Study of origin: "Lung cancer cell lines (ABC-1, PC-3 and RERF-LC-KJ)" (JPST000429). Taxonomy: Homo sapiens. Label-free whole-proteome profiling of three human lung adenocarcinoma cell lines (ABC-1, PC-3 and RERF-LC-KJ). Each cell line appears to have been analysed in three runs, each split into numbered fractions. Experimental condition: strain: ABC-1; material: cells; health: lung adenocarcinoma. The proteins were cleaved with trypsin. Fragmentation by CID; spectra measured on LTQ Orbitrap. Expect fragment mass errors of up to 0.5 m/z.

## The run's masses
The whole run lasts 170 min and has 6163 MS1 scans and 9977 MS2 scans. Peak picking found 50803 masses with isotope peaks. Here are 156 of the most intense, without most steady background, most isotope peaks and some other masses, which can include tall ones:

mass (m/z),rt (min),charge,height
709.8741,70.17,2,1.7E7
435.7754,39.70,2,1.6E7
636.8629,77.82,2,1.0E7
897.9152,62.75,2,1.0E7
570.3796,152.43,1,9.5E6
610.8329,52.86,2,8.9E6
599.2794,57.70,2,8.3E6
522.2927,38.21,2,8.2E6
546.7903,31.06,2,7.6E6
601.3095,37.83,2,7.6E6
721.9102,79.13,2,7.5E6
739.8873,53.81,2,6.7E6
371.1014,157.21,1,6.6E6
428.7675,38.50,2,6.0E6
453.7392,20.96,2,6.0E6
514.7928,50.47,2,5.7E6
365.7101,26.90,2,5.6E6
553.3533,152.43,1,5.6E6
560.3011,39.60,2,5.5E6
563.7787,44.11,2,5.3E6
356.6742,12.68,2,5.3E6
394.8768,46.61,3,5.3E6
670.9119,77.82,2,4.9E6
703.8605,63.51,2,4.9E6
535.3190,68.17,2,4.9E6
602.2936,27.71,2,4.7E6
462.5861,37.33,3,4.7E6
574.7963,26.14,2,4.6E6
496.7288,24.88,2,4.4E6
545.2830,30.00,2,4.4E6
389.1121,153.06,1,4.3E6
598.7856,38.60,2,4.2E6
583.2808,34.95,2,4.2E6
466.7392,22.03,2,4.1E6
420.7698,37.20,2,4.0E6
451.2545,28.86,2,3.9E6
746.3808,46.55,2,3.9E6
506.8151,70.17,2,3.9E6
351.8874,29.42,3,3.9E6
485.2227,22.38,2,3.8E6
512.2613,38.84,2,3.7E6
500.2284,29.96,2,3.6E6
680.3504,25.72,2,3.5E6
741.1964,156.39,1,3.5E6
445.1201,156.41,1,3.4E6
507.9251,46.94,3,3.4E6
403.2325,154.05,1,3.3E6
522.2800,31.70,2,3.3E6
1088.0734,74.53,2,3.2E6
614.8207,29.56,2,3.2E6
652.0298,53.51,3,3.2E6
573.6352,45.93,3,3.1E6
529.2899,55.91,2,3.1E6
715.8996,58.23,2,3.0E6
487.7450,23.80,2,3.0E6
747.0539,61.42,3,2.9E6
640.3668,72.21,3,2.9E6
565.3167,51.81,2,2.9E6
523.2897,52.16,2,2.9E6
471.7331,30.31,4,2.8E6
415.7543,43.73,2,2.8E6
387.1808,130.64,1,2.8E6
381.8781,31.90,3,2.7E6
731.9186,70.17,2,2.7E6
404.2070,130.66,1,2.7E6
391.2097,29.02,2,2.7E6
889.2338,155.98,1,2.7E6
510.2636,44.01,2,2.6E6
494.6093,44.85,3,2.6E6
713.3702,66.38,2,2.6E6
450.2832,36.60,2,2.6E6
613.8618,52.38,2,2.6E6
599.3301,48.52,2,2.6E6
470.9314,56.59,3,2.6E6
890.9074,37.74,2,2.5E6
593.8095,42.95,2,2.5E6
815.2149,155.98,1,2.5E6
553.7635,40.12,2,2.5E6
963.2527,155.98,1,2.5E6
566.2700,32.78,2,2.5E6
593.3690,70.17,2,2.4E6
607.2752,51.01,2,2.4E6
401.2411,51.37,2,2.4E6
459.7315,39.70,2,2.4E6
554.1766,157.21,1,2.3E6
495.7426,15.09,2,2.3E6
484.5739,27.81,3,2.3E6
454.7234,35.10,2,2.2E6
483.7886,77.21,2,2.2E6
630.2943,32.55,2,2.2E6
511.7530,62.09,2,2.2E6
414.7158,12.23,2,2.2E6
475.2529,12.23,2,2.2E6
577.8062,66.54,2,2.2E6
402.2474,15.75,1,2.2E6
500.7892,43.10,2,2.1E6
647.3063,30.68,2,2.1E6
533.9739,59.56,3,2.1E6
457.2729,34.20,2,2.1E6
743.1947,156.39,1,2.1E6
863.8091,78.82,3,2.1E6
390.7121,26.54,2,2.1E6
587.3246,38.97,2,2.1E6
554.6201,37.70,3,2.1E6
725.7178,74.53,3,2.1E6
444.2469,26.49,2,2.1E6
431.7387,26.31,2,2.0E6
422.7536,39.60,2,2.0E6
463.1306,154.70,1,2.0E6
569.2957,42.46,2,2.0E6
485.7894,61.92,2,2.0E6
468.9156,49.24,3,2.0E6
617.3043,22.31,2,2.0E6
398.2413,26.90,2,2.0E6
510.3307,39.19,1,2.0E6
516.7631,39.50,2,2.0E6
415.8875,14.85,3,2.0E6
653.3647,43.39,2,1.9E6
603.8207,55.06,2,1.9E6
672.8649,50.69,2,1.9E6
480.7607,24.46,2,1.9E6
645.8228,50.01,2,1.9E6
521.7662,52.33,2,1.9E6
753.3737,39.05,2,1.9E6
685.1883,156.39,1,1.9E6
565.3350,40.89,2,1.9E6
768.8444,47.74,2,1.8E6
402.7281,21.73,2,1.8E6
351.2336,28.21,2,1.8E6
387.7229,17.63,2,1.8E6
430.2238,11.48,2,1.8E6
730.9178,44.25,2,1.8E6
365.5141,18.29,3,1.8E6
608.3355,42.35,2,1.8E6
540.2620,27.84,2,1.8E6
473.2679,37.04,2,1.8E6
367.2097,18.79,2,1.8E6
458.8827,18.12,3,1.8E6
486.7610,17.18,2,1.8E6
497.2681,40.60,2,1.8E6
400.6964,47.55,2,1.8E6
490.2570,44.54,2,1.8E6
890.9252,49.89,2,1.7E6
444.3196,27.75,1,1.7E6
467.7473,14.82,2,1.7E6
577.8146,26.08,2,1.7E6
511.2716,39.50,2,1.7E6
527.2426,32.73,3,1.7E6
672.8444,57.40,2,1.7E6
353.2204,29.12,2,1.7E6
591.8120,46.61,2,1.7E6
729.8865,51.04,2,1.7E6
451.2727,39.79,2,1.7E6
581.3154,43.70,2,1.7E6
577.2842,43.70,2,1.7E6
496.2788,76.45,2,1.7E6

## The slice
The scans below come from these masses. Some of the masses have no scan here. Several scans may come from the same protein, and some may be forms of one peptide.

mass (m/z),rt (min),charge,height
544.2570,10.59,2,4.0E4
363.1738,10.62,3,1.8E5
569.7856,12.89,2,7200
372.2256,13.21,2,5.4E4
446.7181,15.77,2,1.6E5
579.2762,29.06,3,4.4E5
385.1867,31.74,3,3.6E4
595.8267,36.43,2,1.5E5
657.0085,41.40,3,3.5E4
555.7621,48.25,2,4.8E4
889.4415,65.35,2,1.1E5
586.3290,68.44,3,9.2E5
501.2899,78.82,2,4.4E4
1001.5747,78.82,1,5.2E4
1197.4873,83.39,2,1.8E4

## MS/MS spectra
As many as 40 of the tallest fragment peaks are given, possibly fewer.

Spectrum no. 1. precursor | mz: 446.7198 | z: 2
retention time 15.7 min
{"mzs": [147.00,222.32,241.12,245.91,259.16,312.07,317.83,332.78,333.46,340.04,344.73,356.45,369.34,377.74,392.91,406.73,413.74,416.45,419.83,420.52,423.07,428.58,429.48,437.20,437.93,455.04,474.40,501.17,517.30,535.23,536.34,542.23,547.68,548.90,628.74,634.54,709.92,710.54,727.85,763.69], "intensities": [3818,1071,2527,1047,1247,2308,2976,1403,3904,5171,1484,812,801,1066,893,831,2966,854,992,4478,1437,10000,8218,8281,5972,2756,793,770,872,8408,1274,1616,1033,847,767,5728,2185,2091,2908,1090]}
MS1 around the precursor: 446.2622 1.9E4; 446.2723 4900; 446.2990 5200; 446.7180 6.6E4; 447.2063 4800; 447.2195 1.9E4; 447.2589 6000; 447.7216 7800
Top candidate: EEVDSSVK (prob. 99%)
Source protein: SPATS2-like protein (SPATS2L, Q9NUQ6)
Explained peaks: 147.00 = y1, 241.12 = b2-H2O, 259.16 = b2, 317.83 = y6^2, 333.46 = y3, 420.52 = y4, 437.93 = parent-H2O^2, 517.30 = y5-H2O, 535.23 = y5, 536.34 = y5 isotope, 542.23 = b5-H2O, 634.54 = y6, 763.69 = y7

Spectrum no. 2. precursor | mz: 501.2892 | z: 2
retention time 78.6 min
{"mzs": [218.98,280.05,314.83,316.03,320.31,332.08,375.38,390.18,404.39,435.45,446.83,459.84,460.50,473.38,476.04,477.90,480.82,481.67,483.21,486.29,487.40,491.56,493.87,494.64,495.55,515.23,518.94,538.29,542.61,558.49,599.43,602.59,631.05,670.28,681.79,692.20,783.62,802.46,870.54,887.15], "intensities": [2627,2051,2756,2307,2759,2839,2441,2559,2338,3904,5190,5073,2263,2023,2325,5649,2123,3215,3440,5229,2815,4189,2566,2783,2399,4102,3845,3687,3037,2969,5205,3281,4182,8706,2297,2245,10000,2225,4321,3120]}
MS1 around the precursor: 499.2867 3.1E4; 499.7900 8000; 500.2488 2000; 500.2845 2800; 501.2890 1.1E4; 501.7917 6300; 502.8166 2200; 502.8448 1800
Top candidate: FSPAGPILSI (prob. 99%)
Source protein: Polyadenylate-binding protein 1 (PABPC1, P11940) (or a close relative)
Explained peaks: 218.98 = y2, 332.08 = b3 or y3, 599.43 = y6, 670.28 = y7 or b7, 870.54 = b9

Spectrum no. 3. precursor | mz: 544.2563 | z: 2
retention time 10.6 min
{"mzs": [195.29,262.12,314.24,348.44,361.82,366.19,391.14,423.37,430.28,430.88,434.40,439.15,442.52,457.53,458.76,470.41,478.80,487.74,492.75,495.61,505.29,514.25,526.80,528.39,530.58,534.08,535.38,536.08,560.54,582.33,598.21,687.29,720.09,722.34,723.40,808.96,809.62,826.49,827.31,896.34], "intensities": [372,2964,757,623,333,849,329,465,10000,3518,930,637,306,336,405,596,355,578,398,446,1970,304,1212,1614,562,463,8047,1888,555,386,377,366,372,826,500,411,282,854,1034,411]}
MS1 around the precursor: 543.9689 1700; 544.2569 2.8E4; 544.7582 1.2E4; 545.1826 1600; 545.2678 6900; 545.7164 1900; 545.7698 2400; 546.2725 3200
Top candidate: IDHGHHESR (prob. 99%)
Source protein: Alkaline phosphatase, placental type (ALPP, P05187) (or a close relative)
Explained peaks: 262.12 = y2, 348.44 = b3-H2O, 361.82 = y6^2, 366.19 = b3, 391.14 = y3, 423.37 = b4, 430.28 = y7^2, 528.39 = y4, 535.38 = parent-H2O^2, 560.54 = b5, 722.34 = y6, 723.40 = y6 isotope, 826.49 = b7

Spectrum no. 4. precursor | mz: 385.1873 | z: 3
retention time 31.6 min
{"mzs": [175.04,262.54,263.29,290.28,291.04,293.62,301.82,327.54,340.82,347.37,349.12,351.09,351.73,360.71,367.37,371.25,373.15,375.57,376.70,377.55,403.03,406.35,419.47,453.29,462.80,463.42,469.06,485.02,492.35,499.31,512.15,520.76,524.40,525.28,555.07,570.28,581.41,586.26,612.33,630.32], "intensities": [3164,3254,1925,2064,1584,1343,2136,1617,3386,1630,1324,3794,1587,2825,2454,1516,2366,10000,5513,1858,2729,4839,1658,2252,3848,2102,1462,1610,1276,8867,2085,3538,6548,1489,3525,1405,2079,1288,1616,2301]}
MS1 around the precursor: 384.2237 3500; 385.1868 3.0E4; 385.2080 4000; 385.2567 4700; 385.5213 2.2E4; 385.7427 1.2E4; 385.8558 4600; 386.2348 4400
Top candidate: MSISEGTVSDK (prob. 50%)
Source protein: Microtubule-associated protein 1B (MAP1B, P46821), if the peptide is right
Explained peaks: 349.12 = y3, 512.15 = y10^2

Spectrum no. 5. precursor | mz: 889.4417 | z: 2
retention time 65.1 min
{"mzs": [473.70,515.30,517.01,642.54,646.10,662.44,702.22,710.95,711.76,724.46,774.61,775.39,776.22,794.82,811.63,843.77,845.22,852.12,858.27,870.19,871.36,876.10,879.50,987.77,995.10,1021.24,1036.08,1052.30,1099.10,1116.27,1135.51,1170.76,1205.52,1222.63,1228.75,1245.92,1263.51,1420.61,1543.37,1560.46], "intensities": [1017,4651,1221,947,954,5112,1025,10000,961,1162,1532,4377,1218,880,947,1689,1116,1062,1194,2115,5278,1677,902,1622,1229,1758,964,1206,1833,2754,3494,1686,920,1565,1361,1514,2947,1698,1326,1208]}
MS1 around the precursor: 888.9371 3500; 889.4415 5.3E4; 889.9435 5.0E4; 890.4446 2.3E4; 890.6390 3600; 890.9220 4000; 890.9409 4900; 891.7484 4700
Top candidate: IDEPTSNMDIFPTVAK (prob. 99%)
Source protein: Steryl-sulfatase (STS, P08842)
Explained peaks: 515.30 = y5, 662.44 = y6 or y12^2, 710.95 = y13^2, 775.39 = y7, 776.22 = y7 isotope, 870.19 = b8-H2O, 871.36 = b8-NH3, 1021.24 = y9, 1116.27 = b10, 1135.51 = y10, 1205.52 = y11-NH3, 1222.63 = y11, 1263.51 = b11, 1420.61 = y13, 1560.46 = b14

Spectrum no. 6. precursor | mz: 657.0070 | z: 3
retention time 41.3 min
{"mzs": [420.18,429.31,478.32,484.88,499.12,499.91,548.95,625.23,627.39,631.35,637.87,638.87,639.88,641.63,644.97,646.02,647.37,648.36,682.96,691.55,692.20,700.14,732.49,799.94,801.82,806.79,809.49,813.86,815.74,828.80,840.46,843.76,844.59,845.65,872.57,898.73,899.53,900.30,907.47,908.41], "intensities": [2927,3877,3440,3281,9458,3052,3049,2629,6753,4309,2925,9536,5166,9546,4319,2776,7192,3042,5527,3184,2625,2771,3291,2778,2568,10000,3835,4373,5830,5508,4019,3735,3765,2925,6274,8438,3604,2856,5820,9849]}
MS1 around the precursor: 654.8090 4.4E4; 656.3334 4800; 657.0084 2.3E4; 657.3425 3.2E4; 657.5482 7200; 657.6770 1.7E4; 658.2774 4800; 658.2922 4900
Top candidate: GPQAHLVHGVQEQTFIAH (prob. 98%)
Source protein: Alkaline phosphatase, placental type (ALPP, P05187) (or a close relative)
Explained peaks: 499.12 = b10^2, 627.39 = b12^2, 691.55 = b13^2, 815.74 = b15^2, 840.46 = b8, 907.47 = b17^2, 908.41 = y16^2

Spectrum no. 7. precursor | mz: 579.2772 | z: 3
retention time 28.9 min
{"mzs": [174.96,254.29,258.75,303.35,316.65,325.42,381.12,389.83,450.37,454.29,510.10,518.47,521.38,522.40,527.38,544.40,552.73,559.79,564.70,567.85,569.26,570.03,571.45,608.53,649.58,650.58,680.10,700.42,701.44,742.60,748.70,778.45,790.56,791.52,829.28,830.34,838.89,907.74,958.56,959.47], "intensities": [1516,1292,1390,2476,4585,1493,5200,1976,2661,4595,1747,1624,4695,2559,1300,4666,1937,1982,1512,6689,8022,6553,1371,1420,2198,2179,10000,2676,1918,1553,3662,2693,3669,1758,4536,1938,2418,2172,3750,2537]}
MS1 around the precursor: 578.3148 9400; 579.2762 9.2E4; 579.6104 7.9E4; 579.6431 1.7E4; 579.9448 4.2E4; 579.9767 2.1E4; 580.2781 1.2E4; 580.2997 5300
Top candidate: RPAEDMEEEQAFKR (prob. 99%)
Source protein: Heterogeneous nuclear ribonucleoprotein K (HNRNPK, P61978)
Explained peaks: 174.96 = y1, 254.29 = b2, 303.35 = y2, 325.42 = b3 or y5^2, 389.83 = y6^2, 450.37 = y3, 454.29 = b4 or y7^2, 521.38 = y4, 527.38 = y13^3, 544.40 = b9^2, 569.26 = b5, 608.53 = b10^2, 649.58 = y5, 700.42 = b6, 778.45 = y6, 790.56 = y13^2, 829.28 = b7, 830.34 = b7 isotope, 907.74 = y7, 958.56 = b8, 959.47 = b8 isotope

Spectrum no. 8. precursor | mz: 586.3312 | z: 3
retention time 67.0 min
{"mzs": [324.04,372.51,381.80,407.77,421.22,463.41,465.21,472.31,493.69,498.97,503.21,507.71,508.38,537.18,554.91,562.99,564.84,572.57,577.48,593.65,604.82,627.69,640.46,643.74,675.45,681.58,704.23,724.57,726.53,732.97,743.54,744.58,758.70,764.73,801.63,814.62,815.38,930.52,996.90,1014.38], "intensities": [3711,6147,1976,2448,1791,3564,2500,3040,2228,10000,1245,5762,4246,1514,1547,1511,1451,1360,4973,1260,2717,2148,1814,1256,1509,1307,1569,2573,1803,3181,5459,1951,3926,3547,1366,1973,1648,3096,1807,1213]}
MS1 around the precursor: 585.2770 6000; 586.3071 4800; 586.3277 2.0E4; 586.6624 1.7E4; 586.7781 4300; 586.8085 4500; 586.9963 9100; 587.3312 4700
Top candidate: SGLDVMPNISDVLLRK (prob. 40%)
Source protein: Inositol 1,4,5-triphosphate receptor associated 1 (IRAG1, Q9Y6F6), if the peptide is right
Explained peaks: 372.51 = y6^2, 407.77 = b8^2, 472.31 = b5 or y8^2, 498.97 = b10-H2O^2, 507.71 = b10^2, 643.74 = y11^2, 726.53 = y6-NH3, 743.54 = y6, 744.58 = y6 isotope, 814.62 = b8, 1014.38 = b10

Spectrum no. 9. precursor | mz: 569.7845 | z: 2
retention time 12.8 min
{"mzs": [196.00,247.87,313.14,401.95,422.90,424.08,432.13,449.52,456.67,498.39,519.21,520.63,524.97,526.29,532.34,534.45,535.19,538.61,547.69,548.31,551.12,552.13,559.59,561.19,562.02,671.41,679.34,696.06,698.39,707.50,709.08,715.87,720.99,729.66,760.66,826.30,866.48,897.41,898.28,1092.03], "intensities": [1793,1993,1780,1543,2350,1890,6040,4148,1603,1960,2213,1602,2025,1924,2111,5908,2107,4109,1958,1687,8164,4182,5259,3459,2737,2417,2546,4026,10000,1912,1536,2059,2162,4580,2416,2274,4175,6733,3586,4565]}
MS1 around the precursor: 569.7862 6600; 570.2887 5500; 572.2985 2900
Top candidate: LQAQEHGAER (prob. 90%)
Source protein: Rab GTPase-binding effector protein 2 (RABEP2, Q9H5N1)
Explained peaks: 313.14 = b3, 432.13 = y4, 449.52 = y8^2, 561.19 = parent-H2O^2, 679.34 = a6, 698.39 = y6, 707.50 = b6, 826.30 = y7, 897.41 = y8, 898.28 = y8 isotope

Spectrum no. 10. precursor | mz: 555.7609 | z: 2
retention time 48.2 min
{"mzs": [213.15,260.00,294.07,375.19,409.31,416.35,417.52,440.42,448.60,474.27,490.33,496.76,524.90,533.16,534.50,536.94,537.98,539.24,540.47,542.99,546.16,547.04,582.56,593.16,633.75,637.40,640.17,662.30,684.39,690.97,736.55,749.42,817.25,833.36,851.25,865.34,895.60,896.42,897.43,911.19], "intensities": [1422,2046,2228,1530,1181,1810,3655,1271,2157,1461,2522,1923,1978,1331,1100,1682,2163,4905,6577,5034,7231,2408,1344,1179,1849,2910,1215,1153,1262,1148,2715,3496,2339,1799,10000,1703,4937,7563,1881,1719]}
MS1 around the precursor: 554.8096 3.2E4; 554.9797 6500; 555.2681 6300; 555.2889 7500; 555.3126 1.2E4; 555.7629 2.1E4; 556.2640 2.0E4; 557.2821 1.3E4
Top candidate: MQDVVEDFK (prob. 99%)
Source protein: Keratin, type II cytoskeletal 7 (KRT7, P08729) (or a close relative)
Explained peaks: 260.00 = b2, 294.07 = y2, 375.19 = b3, 409.31 = y3, 474.27 = b4, 490.33 = y8^2, 537.98 = y4, 637.40 = y5, 817.25 = b7, 833.36 = y7-H2O, 851.25 = y7

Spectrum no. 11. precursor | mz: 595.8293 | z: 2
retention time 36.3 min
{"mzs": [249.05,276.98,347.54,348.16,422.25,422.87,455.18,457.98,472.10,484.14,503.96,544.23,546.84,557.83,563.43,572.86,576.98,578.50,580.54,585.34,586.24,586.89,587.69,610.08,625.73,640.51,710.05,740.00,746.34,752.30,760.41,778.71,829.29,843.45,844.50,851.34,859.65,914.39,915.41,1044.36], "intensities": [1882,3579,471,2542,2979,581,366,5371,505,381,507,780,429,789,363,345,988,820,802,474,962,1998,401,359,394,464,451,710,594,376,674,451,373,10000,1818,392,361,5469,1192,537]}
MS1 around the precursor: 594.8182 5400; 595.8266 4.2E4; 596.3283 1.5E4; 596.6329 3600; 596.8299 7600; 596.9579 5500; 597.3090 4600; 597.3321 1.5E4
Top candidate: FLAVIVEASGGGA (prob. 40%); alternatively YLAPSGPSGTLK (prob. 25%)
The fragments do not clearly separate these candidates.
Source protein: Coronin-1B (CORO1B, Q9BR76), if the peptide is right
Explained peaks, taking the likeliest candidate: 348.16 = y5, 544.23 = b5, 586.89 = parent-H2O^2, 760.41 = y9, 843.45 = b8, 844.50 = b8 isotope, 1044.36 = b11

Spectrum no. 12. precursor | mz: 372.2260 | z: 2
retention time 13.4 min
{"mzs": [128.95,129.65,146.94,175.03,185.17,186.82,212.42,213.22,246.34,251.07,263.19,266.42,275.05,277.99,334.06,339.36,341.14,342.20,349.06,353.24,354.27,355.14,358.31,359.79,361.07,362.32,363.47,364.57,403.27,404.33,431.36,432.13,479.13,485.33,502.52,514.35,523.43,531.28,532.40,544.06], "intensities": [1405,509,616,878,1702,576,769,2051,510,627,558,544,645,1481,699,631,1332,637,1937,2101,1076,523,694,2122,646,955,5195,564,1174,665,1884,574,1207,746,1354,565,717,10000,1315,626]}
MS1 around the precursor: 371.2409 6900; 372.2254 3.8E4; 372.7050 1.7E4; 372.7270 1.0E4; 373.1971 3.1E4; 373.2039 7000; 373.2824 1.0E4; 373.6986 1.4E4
Top candidate: VIQAGQK (prob. 80%)
Source protein: Steryl-sulfatase (STS, P08842), if the peptide is right
Explained peaks: 185.17 = a2, 213.22 = b2, 275.05 = y2, 341.14 = b3, 363.47 = parent-H2O^2, 403.27 = y4, 514.35 = y5-NH3, 531.28 = y5, 532.40 = y5 isotope

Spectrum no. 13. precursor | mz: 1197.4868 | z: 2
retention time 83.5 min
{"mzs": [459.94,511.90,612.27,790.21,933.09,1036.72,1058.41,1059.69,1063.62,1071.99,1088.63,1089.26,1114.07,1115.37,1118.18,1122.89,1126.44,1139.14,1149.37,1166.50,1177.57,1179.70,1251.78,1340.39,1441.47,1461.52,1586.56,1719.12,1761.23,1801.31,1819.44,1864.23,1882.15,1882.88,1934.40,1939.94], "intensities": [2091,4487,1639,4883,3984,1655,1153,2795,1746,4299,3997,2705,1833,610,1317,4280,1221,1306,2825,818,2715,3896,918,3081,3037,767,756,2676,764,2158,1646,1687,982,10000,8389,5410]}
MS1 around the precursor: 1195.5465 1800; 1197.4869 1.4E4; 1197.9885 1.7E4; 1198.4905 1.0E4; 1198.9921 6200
Top candidate: AQPYDPNFYDETYDYGGFTM (prob. 90%)
Source protein: Heterogeneous nuclear ribonucleoprotein K (HNRNPK, P61978)
Explained peaks: 459.94 = b4, 511.90 = y5, 790.21 = y7, 933.09 = b8, 1340.39 = b11, 1441.47 = b12, 1461.52 = y12, 1586.56 = b13-H2O, 1819.44 = y15, 1934.40 = y16

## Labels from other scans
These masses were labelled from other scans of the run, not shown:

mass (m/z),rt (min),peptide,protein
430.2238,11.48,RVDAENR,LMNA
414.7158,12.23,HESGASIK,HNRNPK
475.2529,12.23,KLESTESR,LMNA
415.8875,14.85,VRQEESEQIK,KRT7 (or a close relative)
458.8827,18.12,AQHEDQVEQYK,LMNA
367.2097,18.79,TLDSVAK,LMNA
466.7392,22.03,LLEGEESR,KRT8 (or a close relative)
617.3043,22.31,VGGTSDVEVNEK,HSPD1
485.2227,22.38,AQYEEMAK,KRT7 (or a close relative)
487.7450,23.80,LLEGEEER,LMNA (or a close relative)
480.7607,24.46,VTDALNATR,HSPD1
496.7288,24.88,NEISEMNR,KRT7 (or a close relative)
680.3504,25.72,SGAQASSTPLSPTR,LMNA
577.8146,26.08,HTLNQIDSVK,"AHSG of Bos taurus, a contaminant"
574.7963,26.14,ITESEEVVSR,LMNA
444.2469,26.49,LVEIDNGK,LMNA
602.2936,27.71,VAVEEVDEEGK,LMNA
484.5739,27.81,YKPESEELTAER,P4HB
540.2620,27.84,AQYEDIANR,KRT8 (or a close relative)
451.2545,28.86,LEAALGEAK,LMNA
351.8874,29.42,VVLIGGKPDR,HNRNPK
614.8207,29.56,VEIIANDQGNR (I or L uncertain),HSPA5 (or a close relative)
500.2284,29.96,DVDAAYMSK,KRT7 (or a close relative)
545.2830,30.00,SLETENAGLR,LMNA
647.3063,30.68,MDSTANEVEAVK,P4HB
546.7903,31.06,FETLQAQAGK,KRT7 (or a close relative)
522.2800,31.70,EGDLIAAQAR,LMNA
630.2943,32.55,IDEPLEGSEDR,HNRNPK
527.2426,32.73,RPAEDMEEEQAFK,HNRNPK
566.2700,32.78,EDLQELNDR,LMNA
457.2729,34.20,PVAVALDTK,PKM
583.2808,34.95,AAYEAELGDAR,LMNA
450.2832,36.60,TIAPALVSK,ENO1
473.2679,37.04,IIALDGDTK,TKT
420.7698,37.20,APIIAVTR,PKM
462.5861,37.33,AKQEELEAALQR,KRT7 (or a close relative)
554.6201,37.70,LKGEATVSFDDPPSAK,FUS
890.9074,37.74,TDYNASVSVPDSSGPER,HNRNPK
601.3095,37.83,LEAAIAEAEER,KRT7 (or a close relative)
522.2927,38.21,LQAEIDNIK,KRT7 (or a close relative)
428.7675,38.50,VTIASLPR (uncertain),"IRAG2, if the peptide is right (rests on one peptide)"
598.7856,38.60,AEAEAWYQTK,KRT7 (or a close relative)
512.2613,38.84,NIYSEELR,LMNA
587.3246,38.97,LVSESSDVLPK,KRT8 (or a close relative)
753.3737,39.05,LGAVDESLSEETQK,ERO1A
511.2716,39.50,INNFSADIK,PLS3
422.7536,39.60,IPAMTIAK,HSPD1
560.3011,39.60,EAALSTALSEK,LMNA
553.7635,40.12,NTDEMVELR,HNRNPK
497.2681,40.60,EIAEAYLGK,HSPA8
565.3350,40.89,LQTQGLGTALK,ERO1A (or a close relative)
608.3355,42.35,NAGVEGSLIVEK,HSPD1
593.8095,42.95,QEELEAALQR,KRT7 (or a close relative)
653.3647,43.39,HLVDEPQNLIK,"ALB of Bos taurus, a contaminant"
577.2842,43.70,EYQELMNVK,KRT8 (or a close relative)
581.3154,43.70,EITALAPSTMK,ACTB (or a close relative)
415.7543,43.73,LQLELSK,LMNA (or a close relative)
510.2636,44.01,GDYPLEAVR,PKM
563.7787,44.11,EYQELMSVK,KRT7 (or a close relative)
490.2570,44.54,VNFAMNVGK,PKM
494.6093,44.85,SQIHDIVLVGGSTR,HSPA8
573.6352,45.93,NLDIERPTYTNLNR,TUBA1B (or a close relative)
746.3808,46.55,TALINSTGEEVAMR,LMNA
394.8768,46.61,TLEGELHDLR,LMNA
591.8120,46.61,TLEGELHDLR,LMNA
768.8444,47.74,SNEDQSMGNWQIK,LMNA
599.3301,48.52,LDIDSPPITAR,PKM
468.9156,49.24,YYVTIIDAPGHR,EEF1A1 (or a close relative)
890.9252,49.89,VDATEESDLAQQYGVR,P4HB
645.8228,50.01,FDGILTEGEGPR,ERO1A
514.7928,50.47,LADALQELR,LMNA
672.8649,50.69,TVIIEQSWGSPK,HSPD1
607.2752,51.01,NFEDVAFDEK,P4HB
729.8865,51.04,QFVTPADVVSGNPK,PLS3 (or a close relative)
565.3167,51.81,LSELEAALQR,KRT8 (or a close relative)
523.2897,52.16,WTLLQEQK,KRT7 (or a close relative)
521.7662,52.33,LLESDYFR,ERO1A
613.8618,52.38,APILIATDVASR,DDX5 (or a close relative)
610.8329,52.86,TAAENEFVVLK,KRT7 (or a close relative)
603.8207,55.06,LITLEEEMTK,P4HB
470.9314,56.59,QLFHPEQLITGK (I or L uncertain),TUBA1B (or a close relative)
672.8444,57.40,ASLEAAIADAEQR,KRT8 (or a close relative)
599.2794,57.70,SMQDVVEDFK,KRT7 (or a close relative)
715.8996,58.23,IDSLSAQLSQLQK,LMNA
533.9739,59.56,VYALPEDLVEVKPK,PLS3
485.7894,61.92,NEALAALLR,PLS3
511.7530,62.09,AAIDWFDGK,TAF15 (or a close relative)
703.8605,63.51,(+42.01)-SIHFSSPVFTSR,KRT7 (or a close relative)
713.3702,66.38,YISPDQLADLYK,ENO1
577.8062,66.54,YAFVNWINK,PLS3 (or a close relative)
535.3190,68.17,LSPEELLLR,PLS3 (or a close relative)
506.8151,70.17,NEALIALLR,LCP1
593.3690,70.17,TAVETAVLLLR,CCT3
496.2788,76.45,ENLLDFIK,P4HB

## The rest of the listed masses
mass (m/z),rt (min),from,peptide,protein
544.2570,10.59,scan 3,IDHGHHESR,ALPP (or a close relative)
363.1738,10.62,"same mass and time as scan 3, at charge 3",IDHGHHESR,ALPP (or a close relative)
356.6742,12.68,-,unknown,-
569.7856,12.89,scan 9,LQAQEHGAER,RABEP2
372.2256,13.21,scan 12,VIQAGQK (uncertain),"STS, if the peptide is right"
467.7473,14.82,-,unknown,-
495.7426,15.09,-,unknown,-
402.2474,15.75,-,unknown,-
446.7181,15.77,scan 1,EEVDSSVK,SPATS2L
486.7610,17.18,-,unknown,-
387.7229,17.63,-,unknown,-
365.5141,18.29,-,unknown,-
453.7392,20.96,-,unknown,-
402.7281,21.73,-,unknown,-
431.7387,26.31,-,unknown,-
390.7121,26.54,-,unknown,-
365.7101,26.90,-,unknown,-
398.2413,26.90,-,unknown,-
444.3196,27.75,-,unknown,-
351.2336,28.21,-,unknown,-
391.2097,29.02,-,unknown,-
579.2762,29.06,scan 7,RPAEDMEEEQAFKR,HNRNPK
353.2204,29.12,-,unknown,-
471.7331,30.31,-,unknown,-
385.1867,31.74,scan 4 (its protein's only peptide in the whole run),MSISEGTVSDK (uncertain),"MAP1B, if the peptide is right (rests on one peptide)"
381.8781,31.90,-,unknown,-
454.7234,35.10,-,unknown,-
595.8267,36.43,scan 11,FLAVIVEASGGGA (only a guess),"CORO1B, if the peptide is right"
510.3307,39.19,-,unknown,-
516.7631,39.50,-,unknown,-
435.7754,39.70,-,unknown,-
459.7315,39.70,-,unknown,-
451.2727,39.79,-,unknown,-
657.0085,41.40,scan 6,GPQAHLVHGVQEQTFIAH,ALPP (or a close relative)
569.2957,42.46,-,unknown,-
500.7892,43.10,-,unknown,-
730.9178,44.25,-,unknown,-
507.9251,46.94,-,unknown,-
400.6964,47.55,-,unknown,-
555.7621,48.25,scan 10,MQDVVEDFK,KRT7 (or a close relative)
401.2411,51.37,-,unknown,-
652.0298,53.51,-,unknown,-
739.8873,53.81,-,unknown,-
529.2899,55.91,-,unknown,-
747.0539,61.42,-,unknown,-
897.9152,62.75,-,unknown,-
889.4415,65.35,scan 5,IDEPTSNMDIFPTVAK,STS
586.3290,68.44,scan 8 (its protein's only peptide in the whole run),SGLDVMPNISDVLLRK (only a guess),"IRAG1, if the peptide is right (rests on one peptide)"
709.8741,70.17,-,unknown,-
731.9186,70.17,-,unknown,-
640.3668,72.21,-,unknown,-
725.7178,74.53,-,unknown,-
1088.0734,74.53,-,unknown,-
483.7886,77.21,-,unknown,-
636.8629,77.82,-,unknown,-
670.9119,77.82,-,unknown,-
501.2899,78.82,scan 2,FSPAGPILSI,PABPC1 (or a close relative)
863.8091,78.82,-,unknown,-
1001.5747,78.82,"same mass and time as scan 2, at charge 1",FSPAGPILSI,PABPC1 (or a close relative)
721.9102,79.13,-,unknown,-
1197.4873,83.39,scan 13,AQPYDPNFYDETYDYGGFTM,HNRNPK
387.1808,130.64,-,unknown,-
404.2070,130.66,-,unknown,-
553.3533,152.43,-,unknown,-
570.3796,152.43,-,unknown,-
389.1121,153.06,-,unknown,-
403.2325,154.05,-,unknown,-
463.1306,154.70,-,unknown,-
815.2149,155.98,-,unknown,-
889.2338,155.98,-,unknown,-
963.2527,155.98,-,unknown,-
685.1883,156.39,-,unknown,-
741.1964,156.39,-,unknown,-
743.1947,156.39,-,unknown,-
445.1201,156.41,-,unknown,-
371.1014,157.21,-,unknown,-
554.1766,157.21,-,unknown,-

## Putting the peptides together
- Scans 3 and 6: 2 peptides of Alkaline phosphatase, placental type (ALPP, P05187). These scans cover residues 337-345 and 465-482 of its 535 residues. Each could also come from a close relative.
- Scans 7 and 13: 2 peptides of Heterogeneous nuclear ribonucleoprotein K (HNRNPK, P61978). These scans cover residues 22-35 and 222-241 of its 463 residues.